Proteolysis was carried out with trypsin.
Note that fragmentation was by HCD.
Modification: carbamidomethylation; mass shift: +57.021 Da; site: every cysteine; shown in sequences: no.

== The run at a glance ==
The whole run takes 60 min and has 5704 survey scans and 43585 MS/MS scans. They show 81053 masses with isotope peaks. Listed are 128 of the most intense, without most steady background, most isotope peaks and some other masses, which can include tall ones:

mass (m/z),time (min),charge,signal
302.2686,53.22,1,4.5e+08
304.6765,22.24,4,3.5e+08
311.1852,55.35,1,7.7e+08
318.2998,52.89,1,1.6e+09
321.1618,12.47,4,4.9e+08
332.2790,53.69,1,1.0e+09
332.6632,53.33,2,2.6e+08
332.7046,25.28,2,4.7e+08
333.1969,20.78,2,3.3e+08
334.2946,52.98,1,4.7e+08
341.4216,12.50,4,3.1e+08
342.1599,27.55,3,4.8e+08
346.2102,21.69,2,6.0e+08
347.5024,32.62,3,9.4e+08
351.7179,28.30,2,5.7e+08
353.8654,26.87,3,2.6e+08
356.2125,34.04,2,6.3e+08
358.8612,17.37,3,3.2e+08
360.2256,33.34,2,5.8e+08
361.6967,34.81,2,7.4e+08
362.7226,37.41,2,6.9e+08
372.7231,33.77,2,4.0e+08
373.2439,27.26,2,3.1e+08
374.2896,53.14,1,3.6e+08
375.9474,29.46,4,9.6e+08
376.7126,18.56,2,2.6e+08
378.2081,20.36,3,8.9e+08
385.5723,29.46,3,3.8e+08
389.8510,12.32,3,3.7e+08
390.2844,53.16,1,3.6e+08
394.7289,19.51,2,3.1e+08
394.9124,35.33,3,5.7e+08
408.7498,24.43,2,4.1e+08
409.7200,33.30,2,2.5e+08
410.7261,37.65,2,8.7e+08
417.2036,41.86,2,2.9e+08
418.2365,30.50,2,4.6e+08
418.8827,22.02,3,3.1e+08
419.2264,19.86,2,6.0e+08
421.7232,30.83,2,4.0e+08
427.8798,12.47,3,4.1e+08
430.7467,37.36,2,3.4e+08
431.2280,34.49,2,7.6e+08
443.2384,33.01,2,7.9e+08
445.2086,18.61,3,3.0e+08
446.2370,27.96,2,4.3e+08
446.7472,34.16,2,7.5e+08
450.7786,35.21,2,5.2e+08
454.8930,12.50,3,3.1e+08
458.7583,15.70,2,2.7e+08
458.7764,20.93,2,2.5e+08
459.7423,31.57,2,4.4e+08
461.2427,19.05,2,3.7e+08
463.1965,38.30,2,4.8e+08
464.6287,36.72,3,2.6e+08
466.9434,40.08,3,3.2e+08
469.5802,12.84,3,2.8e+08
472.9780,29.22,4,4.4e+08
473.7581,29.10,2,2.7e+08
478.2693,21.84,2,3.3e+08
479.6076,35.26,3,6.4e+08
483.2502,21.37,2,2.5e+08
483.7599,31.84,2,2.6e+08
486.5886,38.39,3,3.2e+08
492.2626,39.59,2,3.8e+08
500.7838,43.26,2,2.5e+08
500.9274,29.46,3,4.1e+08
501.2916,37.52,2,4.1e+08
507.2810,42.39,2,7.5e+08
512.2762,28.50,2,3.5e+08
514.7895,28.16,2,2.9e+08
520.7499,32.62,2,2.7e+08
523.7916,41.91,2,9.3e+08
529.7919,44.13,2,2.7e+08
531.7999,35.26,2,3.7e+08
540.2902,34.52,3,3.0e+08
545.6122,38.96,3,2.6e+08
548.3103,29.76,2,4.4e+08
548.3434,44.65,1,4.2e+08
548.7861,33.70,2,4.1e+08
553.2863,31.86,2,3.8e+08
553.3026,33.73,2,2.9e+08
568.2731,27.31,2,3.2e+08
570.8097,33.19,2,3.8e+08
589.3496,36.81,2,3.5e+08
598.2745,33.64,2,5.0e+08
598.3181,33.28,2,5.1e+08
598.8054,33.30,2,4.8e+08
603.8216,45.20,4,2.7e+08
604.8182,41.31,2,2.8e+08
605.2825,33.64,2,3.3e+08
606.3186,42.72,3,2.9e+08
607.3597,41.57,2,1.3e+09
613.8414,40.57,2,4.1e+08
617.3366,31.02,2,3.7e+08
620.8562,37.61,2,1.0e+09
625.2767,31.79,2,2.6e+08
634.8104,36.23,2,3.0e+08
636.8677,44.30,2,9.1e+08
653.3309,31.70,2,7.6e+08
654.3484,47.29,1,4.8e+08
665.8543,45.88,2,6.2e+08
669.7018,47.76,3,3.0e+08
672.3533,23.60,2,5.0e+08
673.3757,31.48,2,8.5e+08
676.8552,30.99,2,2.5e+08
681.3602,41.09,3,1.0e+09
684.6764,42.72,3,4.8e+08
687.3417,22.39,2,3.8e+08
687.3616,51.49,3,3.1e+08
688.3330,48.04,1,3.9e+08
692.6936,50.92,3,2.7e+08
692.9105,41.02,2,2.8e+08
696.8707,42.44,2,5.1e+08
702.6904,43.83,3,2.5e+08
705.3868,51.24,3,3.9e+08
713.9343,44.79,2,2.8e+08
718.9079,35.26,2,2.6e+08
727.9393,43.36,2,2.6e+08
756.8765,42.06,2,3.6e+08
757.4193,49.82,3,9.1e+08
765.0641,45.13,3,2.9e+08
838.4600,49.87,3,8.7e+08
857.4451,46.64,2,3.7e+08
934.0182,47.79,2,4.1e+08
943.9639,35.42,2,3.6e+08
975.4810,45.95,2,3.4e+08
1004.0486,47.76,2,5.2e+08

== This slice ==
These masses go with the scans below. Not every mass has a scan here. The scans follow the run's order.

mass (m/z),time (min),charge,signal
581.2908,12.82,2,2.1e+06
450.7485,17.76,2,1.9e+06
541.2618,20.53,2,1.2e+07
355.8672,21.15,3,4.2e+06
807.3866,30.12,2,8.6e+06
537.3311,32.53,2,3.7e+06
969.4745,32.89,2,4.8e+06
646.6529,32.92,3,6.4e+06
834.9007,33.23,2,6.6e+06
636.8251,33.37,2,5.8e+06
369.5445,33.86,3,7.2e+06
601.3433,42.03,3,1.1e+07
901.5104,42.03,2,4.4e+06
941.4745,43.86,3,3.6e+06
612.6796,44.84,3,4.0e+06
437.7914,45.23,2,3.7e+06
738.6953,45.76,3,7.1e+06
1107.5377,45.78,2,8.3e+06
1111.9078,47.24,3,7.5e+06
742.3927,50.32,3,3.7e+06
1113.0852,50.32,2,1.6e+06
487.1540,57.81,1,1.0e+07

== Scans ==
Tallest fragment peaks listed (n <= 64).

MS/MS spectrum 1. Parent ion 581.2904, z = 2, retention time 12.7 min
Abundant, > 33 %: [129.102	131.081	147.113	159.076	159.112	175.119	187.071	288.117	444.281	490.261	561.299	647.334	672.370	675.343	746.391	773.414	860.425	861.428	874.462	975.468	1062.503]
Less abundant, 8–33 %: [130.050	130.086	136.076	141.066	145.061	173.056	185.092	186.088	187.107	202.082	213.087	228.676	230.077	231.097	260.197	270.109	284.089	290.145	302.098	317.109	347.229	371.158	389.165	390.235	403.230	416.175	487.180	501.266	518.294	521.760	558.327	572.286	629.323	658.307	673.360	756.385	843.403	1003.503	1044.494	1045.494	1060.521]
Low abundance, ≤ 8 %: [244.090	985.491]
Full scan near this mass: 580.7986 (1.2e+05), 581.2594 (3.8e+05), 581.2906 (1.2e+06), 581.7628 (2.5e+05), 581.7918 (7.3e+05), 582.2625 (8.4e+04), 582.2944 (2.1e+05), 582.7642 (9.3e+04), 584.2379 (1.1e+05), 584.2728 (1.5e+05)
Possible identities:
#1 TGETTNNPSLK (prob. 0.99)
Fragment matches: 147.113 = y1; 260.197 = y2; 347.229 = y3; 444.281 = y4; 558.327 = y5; 672.370 = y6; 773.414 = y7; 874.462 = y8; 1003.503 = y9; 1060.521 = y10; 159.076 = b2; 288.117 = b3; 389.165 = b4; 129.102 = y1-H2O; 130.086 = y1-NH3; 756.385 = y7-NH3; 985.491 = y9-H2O; 521.760 = y10-H2O++; 141.066 = b2-H2O; 270.109 = b3-H2O; 371.158 = b4-H2O; 131.081 = a2; 572.286 = prec-H2O++; 185.092 = PS internal; 187.071 = GE internal; 213.087 = ET-H2O internal; 231.097 = ET internal

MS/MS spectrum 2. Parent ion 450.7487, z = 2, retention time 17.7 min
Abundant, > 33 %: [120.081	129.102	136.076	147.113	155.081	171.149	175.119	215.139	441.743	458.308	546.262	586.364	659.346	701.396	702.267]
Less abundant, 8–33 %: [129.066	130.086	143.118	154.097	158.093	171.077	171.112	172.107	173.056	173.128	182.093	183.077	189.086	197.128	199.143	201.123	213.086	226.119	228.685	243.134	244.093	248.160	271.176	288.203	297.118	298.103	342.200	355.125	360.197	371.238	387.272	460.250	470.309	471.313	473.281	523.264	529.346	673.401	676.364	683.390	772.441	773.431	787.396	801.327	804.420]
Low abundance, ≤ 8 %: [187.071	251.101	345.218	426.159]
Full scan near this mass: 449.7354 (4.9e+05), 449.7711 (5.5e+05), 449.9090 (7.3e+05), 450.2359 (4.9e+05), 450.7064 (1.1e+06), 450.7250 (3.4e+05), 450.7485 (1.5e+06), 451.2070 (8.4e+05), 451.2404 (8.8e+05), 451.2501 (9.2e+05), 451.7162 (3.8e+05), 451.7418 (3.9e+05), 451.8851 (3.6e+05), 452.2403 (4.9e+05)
Possible identities:
#1 QADGAAVLR (prob. 0.99)
Fragment matches: 175.119 = y1; 288.203 = y2; 387.272 = y3; 458.308 = y4; 529.346 = y5; 586.364 = y6; 701.396 = y7; 158.093 = y1-NH3; 271.176 = y2-NH3; 683.390 = y7-H2O; 182.093 = b2-H2O; 183.077 = b2-NH3; 297.118 = b3-H2O; 298.103 = b3-NH3; 355.125 = b4-NH3; 426.159 = b5-NH3; 172.107 = a2; 441.743 = prec-H2O++; 244.093 = ADG internal

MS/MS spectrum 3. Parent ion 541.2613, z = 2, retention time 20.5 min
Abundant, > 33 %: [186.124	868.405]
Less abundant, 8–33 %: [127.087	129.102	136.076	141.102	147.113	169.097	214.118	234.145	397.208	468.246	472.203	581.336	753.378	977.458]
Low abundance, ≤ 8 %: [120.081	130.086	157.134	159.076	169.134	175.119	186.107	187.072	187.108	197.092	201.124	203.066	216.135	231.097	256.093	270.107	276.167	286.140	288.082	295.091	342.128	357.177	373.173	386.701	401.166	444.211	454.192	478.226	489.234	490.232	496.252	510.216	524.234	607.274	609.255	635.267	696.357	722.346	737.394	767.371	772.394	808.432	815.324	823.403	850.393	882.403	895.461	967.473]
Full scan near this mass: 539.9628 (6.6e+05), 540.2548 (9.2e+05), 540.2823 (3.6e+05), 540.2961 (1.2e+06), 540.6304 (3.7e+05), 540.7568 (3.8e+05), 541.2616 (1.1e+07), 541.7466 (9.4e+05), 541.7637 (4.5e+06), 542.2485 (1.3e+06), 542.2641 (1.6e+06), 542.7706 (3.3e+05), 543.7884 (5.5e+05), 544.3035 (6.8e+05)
Possible identities:
#1 NVDGDLAYSK (prob. 0.99)
Fragment matches: 147.113 = y1; 234.145 = y2; 397.208 = y3; 468.246 = y4; 696.357 = y6; 753.378 = y7; 868.405 = y8; 967.473 = y9; 214.118 = b2; 129.102 = y1-H2O; 130.086 = y1-NH3; 216.135 = y2-H2O; 850.393 = y8-H2O; 197.092 = b2-NH3; 186.124 = a2; 286.140 = GDL internal; 288.082 = DGD internal; 357.177 = GDLA internal; 401.166 = DGDL internal; 136.076 = imm(Y)

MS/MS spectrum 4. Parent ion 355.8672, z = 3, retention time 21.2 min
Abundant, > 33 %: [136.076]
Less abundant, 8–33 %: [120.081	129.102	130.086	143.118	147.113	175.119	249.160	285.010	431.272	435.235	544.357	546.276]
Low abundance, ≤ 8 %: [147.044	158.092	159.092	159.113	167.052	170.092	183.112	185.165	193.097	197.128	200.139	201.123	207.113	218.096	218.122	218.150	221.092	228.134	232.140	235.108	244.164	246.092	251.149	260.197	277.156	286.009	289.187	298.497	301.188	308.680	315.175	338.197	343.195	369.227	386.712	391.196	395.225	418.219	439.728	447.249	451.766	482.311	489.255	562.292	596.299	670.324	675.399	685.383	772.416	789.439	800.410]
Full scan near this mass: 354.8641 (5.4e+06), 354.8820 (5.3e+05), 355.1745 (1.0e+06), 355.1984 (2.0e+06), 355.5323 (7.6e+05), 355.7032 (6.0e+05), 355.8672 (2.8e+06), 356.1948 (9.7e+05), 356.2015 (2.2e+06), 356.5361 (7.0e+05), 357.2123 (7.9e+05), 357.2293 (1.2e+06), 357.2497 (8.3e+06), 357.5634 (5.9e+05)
Possible identities:
#1 YINMIQKR (prob. 0.99)
Fragment matches: 175.119 = y1; 431.272 = y3; 544.357 = y4; 675.399 = y5; 338.197 = y5++; 789.439 = y6; 395.225 = y6++; 451.766 = y7++; 277.156 = b2; 391.196 = b3; 158.092 = y1-NH3; 772.416 = y6-NH3; 386.712 = y6-NH3++; 249.160 = a2; 200.139 = IN-CO internal; 218.096 = NM-CO internal; 228.134 = IN internal; 246.092 = NM internal; 136.076 = imm(Y)

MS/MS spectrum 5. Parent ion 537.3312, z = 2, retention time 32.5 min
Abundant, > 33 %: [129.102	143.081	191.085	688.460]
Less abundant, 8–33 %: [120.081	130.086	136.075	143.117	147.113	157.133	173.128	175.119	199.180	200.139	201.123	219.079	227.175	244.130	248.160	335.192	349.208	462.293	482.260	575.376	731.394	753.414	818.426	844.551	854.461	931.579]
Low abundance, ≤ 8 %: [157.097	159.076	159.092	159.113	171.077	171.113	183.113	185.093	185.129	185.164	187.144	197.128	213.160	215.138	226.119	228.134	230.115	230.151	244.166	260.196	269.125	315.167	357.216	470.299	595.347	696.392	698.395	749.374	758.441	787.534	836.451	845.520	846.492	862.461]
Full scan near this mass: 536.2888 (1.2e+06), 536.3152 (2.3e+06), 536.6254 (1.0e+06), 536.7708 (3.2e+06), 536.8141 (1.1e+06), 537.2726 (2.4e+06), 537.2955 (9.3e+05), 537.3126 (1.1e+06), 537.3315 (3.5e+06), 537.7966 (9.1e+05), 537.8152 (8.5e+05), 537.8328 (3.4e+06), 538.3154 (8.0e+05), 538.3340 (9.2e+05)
Possible identities:
#1 AASGVILITTK (prob. 0.75)
Fragment matches: 147.113 = y1; 248.160 = y2; 349.208 = y3; 462.293 = y4; 575.376 = y5; 688.460 = y6; 787.534 = y7; 844.551 = y8; 931.579 = y9; 143.081 = b2; 230.115 = b3; 129.102 = y1-H2O; 130.086 = y1-NH3; 230.151 = y2-H2O; 269.125 = b4-H2O; 226.119 = SGV-H2O internal; 244.130 = SGV internal; 315.167 = ASGV internal; 357.216 = SGVI internal

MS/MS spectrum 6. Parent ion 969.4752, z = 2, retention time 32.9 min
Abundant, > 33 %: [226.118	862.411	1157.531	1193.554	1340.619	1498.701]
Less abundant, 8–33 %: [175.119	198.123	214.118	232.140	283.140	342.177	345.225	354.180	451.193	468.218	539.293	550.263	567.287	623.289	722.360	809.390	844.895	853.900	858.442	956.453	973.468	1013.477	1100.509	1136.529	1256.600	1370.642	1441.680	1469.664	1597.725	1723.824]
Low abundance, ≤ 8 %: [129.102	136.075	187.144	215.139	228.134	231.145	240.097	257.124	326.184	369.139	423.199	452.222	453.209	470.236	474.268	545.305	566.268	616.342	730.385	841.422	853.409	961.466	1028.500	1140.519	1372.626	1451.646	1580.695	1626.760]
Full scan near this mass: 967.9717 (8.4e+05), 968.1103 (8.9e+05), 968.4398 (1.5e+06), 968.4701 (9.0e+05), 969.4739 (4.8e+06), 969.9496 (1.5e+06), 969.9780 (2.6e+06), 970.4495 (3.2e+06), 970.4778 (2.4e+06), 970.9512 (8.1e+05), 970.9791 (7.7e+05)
Possible identities:
#1 LTPQGANVGSGFSVGGGNYR (prob. 0.99)
Fragment matches: 175.119 = y1; 452.222 = y3; 566.268 = y5; 623.289 = y6; 722.360 = y7; 809.390 = y8; 956.453 = y9; 1013.477 = y10; 1100.509 = y11; 1157.531 = y12; 1256.600 = y13; 1370.642 = y14; 1441.680 = y15; 1498.701 = y16; 1626.760 = y17; 1723.824 = y18; 862.411 = y18++; 215.139 = b2; 853.409 = y18-H2O++; 853.900 = y18-NH3++; 187.144 = a2; 198.123 = PQ-CO internal; 214.118 = NV internal; 226.118 = PQ internal; 257.124 = QGA internal; 283.140 = PQG internal; 342.177 = GANV internal; 354.180 = PQGA internal; 468.218 = PQGAN internal; 567.287 = PQGANV internal; 136.075 = imm(Y)

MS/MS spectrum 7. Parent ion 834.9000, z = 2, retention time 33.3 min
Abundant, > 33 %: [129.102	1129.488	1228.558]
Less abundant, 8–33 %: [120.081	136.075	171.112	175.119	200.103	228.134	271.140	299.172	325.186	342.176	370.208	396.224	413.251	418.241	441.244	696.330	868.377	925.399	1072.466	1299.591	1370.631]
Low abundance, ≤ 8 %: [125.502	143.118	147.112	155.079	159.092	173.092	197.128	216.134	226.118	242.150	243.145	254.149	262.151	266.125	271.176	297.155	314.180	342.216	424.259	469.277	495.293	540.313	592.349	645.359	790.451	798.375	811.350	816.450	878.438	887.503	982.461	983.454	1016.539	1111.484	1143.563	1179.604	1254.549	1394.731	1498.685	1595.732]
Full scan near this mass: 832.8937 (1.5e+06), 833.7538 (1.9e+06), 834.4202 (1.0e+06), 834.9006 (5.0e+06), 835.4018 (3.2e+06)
Possible identities:
#1 VAGAAAVGFGGDYDGVSR (prob. 0.99)
Fragment matches: 175.119 = y1; 262.151 = y2; 418.241 = y4; 696.330 = y6; 811.350 = y7; 868.377 = y8; 925.399 = y9; 1072.466 = y10; 1129.488 = y11; 1228.558 = y12; 1299.591 = y13; 1370.631 = y14; 1498.685 = y16; 171.112 = b2; 228.134 = b3; 299.172 = b4; 370.208 = b5; 441.244 = b6; 540.313 = b7; 1111.484 = y11-H2O; 143.118 = a2; 271.176 = a4; 342.216 = a5; 413.251 = a6; 200.103 = AGA internal; 242.150 = AAV internal; 271.140 = AGAA internal; 120.081 = imm(F); 136.075 = imm(Y)

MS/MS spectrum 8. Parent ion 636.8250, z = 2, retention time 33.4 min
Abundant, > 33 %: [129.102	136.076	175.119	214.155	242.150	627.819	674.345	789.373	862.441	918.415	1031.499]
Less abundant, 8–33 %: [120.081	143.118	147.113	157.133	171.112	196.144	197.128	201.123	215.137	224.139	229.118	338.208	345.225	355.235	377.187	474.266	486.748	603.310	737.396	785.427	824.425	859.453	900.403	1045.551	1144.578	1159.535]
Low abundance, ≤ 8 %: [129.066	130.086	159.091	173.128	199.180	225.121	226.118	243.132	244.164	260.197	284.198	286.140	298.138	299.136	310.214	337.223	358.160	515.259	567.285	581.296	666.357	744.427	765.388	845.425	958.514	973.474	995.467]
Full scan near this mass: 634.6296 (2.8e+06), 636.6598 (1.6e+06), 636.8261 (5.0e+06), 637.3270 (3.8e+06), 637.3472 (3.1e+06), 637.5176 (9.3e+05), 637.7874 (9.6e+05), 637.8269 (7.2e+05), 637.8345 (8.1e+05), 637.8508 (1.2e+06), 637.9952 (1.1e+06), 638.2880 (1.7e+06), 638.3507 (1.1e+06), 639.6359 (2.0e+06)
Possible identities:
#1 QLIEDAEEAVR (prob. 0.99)
Fragment matches: 175.119 = y1; 345.225 = y3; 474.266 = y4; 603.310 = y5; 674.345 = y6; 789.373 = y7; 918.415 = y8; 1031.499 = y9; 1144.578 = y10; 242.150 = b2; 355.235 = b3; 900.403 = y8-H2O; 224.139 = b2-H2O; 225.121 = b2-NH3; 337.223 = b3-H2O; 338.208 = b3-NH3; 581.296 = b5-H2O; 214.155 = a2; 627.819 = prec-H2O++; 143.118 = AV-CO internal; 171.112 = AV internal; 215.137 = IE-CO internal; 243.132 = IE internal; 358.160 = IED internal

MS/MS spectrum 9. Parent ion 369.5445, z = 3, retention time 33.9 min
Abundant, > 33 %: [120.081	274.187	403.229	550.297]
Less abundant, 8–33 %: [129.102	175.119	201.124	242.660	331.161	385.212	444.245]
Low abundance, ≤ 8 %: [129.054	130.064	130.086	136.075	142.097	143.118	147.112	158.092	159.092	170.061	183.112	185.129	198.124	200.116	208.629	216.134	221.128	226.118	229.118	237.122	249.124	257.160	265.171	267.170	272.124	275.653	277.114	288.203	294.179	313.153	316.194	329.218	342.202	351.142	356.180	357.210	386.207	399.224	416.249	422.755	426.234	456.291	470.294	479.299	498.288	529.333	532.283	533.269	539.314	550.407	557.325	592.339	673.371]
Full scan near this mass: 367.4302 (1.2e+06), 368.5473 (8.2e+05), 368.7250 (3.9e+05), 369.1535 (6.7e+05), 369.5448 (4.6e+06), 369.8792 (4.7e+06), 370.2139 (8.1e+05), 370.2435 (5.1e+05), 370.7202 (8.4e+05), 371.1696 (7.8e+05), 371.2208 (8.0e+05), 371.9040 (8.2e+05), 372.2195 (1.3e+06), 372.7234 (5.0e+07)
Possible identities:
#1 SKDLLFEVR (prob. 0.98)
Fragment matches: 175.119 = y1; 274.187 = y2; 403.229 = y3; 550.297 = y4; 275.653 = y4++; 216.134 = b2; 331.161 = b3; 444.245 = b4; 557.325 = b5; 158.092 = y1-NH3; 257.160 = y2-NH3; 386.207 = y3-NH3; 532.283 = y4-H2O; 533.269 = y4-NH3; 198.124 = b2-H2O; 313.153 = b3-H2O; 426.234 = b4-H2O; 539.314 = b5-H2O; 416.249 = a4; 529.333 = a5; 201.124 = DL-CO internal; 229.118 = DL internal; 342.202 = DLL internal; 357.210 = KDL internal; 470.294 = KDLL internal; 120.081 = imm(F)

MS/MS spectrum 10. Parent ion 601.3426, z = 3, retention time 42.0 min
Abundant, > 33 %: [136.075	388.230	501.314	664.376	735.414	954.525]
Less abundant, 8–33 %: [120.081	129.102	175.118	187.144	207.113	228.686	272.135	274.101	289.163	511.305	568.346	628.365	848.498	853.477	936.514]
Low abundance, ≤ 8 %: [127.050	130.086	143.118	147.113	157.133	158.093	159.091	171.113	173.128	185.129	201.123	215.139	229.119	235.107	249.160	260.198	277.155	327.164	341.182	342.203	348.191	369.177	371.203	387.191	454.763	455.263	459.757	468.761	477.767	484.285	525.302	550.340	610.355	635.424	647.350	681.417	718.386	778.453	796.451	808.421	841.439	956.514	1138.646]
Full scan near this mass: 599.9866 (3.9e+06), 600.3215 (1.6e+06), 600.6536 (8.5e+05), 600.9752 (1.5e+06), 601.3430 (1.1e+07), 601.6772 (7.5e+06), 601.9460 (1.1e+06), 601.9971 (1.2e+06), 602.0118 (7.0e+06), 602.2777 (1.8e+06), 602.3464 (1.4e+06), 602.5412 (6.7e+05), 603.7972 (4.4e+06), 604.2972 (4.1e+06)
Possible identities:
#1 GDTIKLPAGTIAYLVNR (prob. 0.99)
Fragment matches: 175.118 = y1; 289.163 = y2; 388.230 = y3; 501.314 = y4; 664.376 = y5; 735.414 = y6; 848.498 = y7; 274.101 = b3; 387.191 = b4; 628.365 = b6; 796.451 = b8; 853.477 = b9; 954.525 = b10; 477.767 = b10++; 1138.646 = b12; 158.093 = y1-NH3; 272.135 = y2-NH3; 371.203 = y3-NH3; 484.285 = y4-NH3; 647.350 = y5-NH3; 718.386 = y6-NH3; 369.177 = b4-H2O; 610.355 = b6-H2O; 778.453 = b8-H2O; 936.514 = b10-H2O; 468.761 = b10-H2O++; 525.302 = b11-H2O++; 157.133 = IA-CO internal; 185.129 = IA internal; 187.144 = TI-CO internal; 207.113 = AY-CO internal; 215.139 = TI internal; 235.107 = AY internal; 249.160 = YL-CO internal; 277.155 = YL internal; 327.164 = PAGT internal; 348.191 = IAY internal; 136.075 = imm(Y)

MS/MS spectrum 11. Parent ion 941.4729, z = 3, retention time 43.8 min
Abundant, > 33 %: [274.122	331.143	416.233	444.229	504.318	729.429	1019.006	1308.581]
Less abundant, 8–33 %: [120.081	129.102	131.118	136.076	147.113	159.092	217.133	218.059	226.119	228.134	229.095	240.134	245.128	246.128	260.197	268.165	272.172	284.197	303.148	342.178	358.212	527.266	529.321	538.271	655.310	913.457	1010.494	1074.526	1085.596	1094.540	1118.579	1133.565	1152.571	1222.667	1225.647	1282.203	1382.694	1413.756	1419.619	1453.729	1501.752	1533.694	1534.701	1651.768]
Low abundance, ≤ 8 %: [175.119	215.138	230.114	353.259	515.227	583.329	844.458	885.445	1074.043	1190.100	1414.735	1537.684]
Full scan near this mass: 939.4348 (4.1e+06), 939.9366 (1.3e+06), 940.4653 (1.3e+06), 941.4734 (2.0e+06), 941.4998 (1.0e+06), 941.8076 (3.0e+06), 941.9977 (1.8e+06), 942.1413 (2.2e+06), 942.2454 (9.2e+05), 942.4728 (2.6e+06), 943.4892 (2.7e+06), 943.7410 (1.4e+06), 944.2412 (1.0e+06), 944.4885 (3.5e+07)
Possible identities:
#1 LCGILTQPNGPFAACHGALDPQPFLK (prob. 0.99)
Fragment matches: 147.113 = y1; 260.197 = y2; 504.318 = y4; 729.429 = y6; 844.458 = y7; 1085.596 = y10; 1222.667 = y11; 1382.694 = y12; 1453.729 = y13; 913.457 = y17++; 1019.006 = y19++; 1133.565 = y21++; 1190.100 = y22++; 274.122 = b2; 331.143 = b3; 444.229 = b4; 129.102 = y1-H2O; 1010.494 = y19-NH3++; 1074.526 = y20-NH3++; 246.128 = a2; 303.148 = a3; 416.233 = a4; 215.138 = LT internal; 217.133 = PF-CO internal; 218.059 = CG internal; 226.119 = QP internal; 230.114 = TQ internal; 245.128 = PF internal; 284.197 = GIL internal; 358.212 = PFL internal; 120.081 = imm(F)

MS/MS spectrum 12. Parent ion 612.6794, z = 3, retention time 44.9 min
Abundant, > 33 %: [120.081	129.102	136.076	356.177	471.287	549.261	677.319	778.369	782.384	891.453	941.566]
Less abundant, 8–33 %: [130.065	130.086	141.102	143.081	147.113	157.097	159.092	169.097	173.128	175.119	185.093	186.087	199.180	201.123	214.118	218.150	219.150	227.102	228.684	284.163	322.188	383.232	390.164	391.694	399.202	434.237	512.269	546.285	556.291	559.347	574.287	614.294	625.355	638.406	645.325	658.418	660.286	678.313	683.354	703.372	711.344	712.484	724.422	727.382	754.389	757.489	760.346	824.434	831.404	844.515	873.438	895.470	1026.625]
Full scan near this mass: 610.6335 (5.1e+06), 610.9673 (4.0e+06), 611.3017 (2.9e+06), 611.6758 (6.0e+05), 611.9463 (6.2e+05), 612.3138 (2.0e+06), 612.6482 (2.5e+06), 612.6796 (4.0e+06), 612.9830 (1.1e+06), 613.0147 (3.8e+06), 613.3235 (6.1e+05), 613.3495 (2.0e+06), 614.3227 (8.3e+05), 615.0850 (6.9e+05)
Possible identities:
#1 APEYLAHIPSVVELVAK (prob. 0.99)
Fragment matches: 147.113 = y1; 218.150 = y2; 559.347 = y5; 658.418 = y6; 757.489 = y7; 844.515 = y8; 941.566 = y9; 471.287 = y9++; 169.097 = b2; 574.287 = b5; 645.325 = b6; 782.384 = b7; 391.694 = b7++; 895.470 = b8; 129.102 = y1-H2O; 130.086 = y1-NH3; 201.123 = y2-NH3; 141.102 = a2; 754.389 = a7; 284.163 = PSV internal; 322.188 = LAH internal; 383.232 = PSVV internal; 390.164 = PEY internal; 512.269 = PSVVE internal; 625.355 = PSVVEL internal; 711.344 = PEYLAH internal; 136.076 = imm(Y)

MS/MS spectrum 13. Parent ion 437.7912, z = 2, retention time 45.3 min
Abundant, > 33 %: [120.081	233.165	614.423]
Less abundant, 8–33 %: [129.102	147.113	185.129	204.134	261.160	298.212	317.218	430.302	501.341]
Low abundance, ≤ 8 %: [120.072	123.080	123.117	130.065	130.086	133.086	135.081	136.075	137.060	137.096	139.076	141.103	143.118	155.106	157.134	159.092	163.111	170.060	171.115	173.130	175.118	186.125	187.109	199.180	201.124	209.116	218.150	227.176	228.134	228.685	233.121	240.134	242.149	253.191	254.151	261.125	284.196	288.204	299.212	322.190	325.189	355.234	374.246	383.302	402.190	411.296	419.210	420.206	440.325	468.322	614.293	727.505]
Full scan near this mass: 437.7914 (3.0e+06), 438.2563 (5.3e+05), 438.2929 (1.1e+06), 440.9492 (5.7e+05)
Possible identities:
#1 FILALLGK (prob. 0.99)
Fragment matches: 147.113 = y1; 204.134 = y2; 317.218 = y3; 430.302 = y4; 501.341 = y5; 614.423 = y6; 727.505 = y7; 261.160 = b2; 374.246 = b3; 129.102 = y1-H2O; 130.086 = y1-NH3; 186.125 = y2-H2O; 187.109 = y2-NH3; 233.165 = a2; 157.134 = LA-CO internal; 185.129 = LA internal; 199.180 = IL-CO internal; 227.176 = IL internal; 284.196 = LLG internal; 298.212 = ILA internal; 355.234 = ALLG internal; 411.296 = ILAL internal; 120.081 = imm(F)

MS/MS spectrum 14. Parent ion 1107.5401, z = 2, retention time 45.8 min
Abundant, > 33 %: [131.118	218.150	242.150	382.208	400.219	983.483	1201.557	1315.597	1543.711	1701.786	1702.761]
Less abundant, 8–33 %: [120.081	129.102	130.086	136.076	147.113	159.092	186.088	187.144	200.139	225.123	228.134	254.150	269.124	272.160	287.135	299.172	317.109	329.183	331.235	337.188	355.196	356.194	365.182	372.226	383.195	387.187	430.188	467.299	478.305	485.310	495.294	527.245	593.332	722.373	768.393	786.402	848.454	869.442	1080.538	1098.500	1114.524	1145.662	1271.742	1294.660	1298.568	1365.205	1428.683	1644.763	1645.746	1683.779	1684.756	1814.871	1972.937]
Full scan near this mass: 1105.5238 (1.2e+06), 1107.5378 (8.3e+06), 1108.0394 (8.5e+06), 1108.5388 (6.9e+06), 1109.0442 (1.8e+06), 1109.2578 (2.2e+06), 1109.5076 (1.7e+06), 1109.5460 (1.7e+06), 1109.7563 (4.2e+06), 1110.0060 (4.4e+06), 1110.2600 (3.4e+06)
Possible identities:
#1 LQGTIGTDINSMNFEDFIAK (prob. 0.99)
Fragment matches: 147.113 = y1; 218.150 = y2; 331.235 = y3; 478.305 = y4; 593.332 = y5; 722.373 = y6; 869.442 = y7; 983.483 = y8; 1114.524 = y9; 1201.557 = y10; 1315.597 = y11; 1428.683 = y12; 1543.711 = y13; 1644.763 = y14; 1701.786 = y15; 1814.871 = y16; 1972.937 = y18; 242.150 = b2; 299.172 = b3; 400.219 = b4; 786.402 = b8; 129.102 = y1-H2O; 130.086 = y1-NH3; 200.139 = y2-H2O; 1298.568 = y11-NH3; 1683.779 = y15-H2O; 1684.756 = y15-NH3; 225.123 = b2-NH3; 382.208 = b4-H2O; 383.195 = b4-NH3; 495.294 = b5-H2O; 768.393 = b8-H2O; 372.226 = a4; 186.088 = QG internal; 228.134 = IN internal; 254.150 = GTI-H2O internal; 269.124 = QGT-H2O internal; 272.160 = GTI internal; 287.135 = QGT internal; 329.183 = GTIG internal; 387.187 = IGTD internal; 120.081 = imm(F)

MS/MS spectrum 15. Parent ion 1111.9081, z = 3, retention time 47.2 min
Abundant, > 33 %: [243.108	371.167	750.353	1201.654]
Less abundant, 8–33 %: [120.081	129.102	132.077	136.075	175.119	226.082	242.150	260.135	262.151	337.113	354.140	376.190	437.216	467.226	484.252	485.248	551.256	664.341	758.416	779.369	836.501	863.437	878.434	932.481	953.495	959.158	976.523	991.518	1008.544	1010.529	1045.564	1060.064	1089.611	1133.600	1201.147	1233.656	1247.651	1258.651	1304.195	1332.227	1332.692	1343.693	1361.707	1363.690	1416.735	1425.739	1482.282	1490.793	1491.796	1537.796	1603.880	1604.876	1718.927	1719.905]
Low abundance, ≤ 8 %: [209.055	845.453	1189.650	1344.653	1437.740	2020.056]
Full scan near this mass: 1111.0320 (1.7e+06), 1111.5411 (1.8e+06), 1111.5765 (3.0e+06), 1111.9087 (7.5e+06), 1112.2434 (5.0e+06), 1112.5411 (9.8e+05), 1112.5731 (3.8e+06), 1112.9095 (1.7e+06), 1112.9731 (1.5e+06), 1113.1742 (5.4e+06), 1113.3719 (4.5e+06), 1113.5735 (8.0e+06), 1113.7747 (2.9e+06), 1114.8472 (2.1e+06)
Possible identities: no reliable match

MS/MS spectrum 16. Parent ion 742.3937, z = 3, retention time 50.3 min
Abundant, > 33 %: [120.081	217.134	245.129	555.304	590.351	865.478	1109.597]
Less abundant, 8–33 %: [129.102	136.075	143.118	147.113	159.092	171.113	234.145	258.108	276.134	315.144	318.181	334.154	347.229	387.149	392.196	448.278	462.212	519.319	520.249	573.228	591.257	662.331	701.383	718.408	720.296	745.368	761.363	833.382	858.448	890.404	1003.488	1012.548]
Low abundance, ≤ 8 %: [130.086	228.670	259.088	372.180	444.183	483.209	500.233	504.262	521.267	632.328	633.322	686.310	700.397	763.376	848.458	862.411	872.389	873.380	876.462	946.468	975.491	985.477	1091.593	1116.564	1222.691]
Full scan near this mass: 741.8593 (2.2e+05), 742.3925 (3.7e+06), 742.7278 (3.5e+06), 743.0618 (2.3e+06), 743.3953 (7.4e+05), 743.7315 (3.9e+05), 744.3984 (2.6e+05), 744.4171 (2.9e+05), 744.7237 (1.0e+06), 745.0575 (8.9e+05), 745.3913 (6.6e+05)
Possible identities:
#1 GIFWQEEIIPFFQAATLSK (prob. 0.99)
Fragment matches: 147.113 = y1; 234.145 = y2; 347.229 = y3; 448.278 = y4; 519.319 = y5; 590.351 = y6; 718.408 = y7; 865.478 = y8; 1012.548 = y9; 1109.597 = y10; 555.304 = y10++; 1222.691 = y11; 171.113 = b2; 318.181 = b3; 504.262 = b4; 761.363 = b6; 890.404 = b7; 1003.488 = b8; 1116.564 = b9; 129.102 = y1-H2O; 130.086 = y1-NH3; 700.397 = y7-H2O; 701.383 = y7-NH3; 848.458 = y8-NH3; 1091.593 = y10-H2O; 872.389 = b7-H2O; 873.380 = b7-NH3; 985.477 = b8-H2O; 143.118 = a2; 862.411 = a7; 975.491 = a8; 217.134 = PF-CO internal; 245.129 = PF internal; 258.108 = QE internal; 276.134 = FQ internal; 315.144 = WQ internal; 334.154 = FW internal; 372.180 = EEI internal; 387.149 = QEE internal; 392.196 = PFF internal; 462.212 = FWQ internal; 500.233 = QEEI internal; 573.228 = WQEE internal; 591.257 = FWQE internal; 662.331 = PFFQAA internal; 120.081 = imm(F); 159.092 = imm(W)

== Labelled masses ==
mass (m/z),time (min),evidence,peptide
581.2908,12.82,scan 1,TGETTNNPSLK
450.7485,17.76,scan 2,QADGAAVLR
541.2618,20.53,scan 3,NVDGDLAYSK
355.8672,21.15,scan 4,YINMIQKR
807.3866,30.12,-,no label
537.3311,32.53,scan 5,AASGVILITTK (uncertain)
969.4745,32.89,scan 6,LTPQGANVGSGFSVGGGNYR
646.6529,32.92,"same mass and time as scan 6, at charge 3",LTPQGANVGSGFSVGGGNYR
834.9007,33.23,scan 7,VAGAAAVGFGGDYDGVSR
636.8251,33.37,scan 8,QLIEDAEEAVR
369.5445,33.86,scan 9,SKDLLFEVR
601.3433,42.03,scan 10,GDTIKLPAGTIAYLVNR
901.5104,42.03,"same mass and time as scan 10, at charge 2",GDTIKLPAGTIAYLVNR
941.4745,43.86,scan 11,LCGILTQPNGPFAACHGALDPQPFLK
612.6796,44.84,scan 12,APEYLAHIPSVVELVAK
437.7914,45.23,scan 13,FILALLGK
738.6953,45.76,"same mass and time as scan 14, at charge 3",LQGTIGTDINSMNFEDFIAK
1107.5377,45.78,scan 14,LQGTIGTDINSMNFEDFIAK
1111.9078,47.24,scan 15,no label
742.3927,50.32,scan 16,GIFWQEEIIPFFQAATLSK
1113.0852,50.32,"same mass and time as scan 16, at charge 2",GIFWQEEIIPFFQAATLSK
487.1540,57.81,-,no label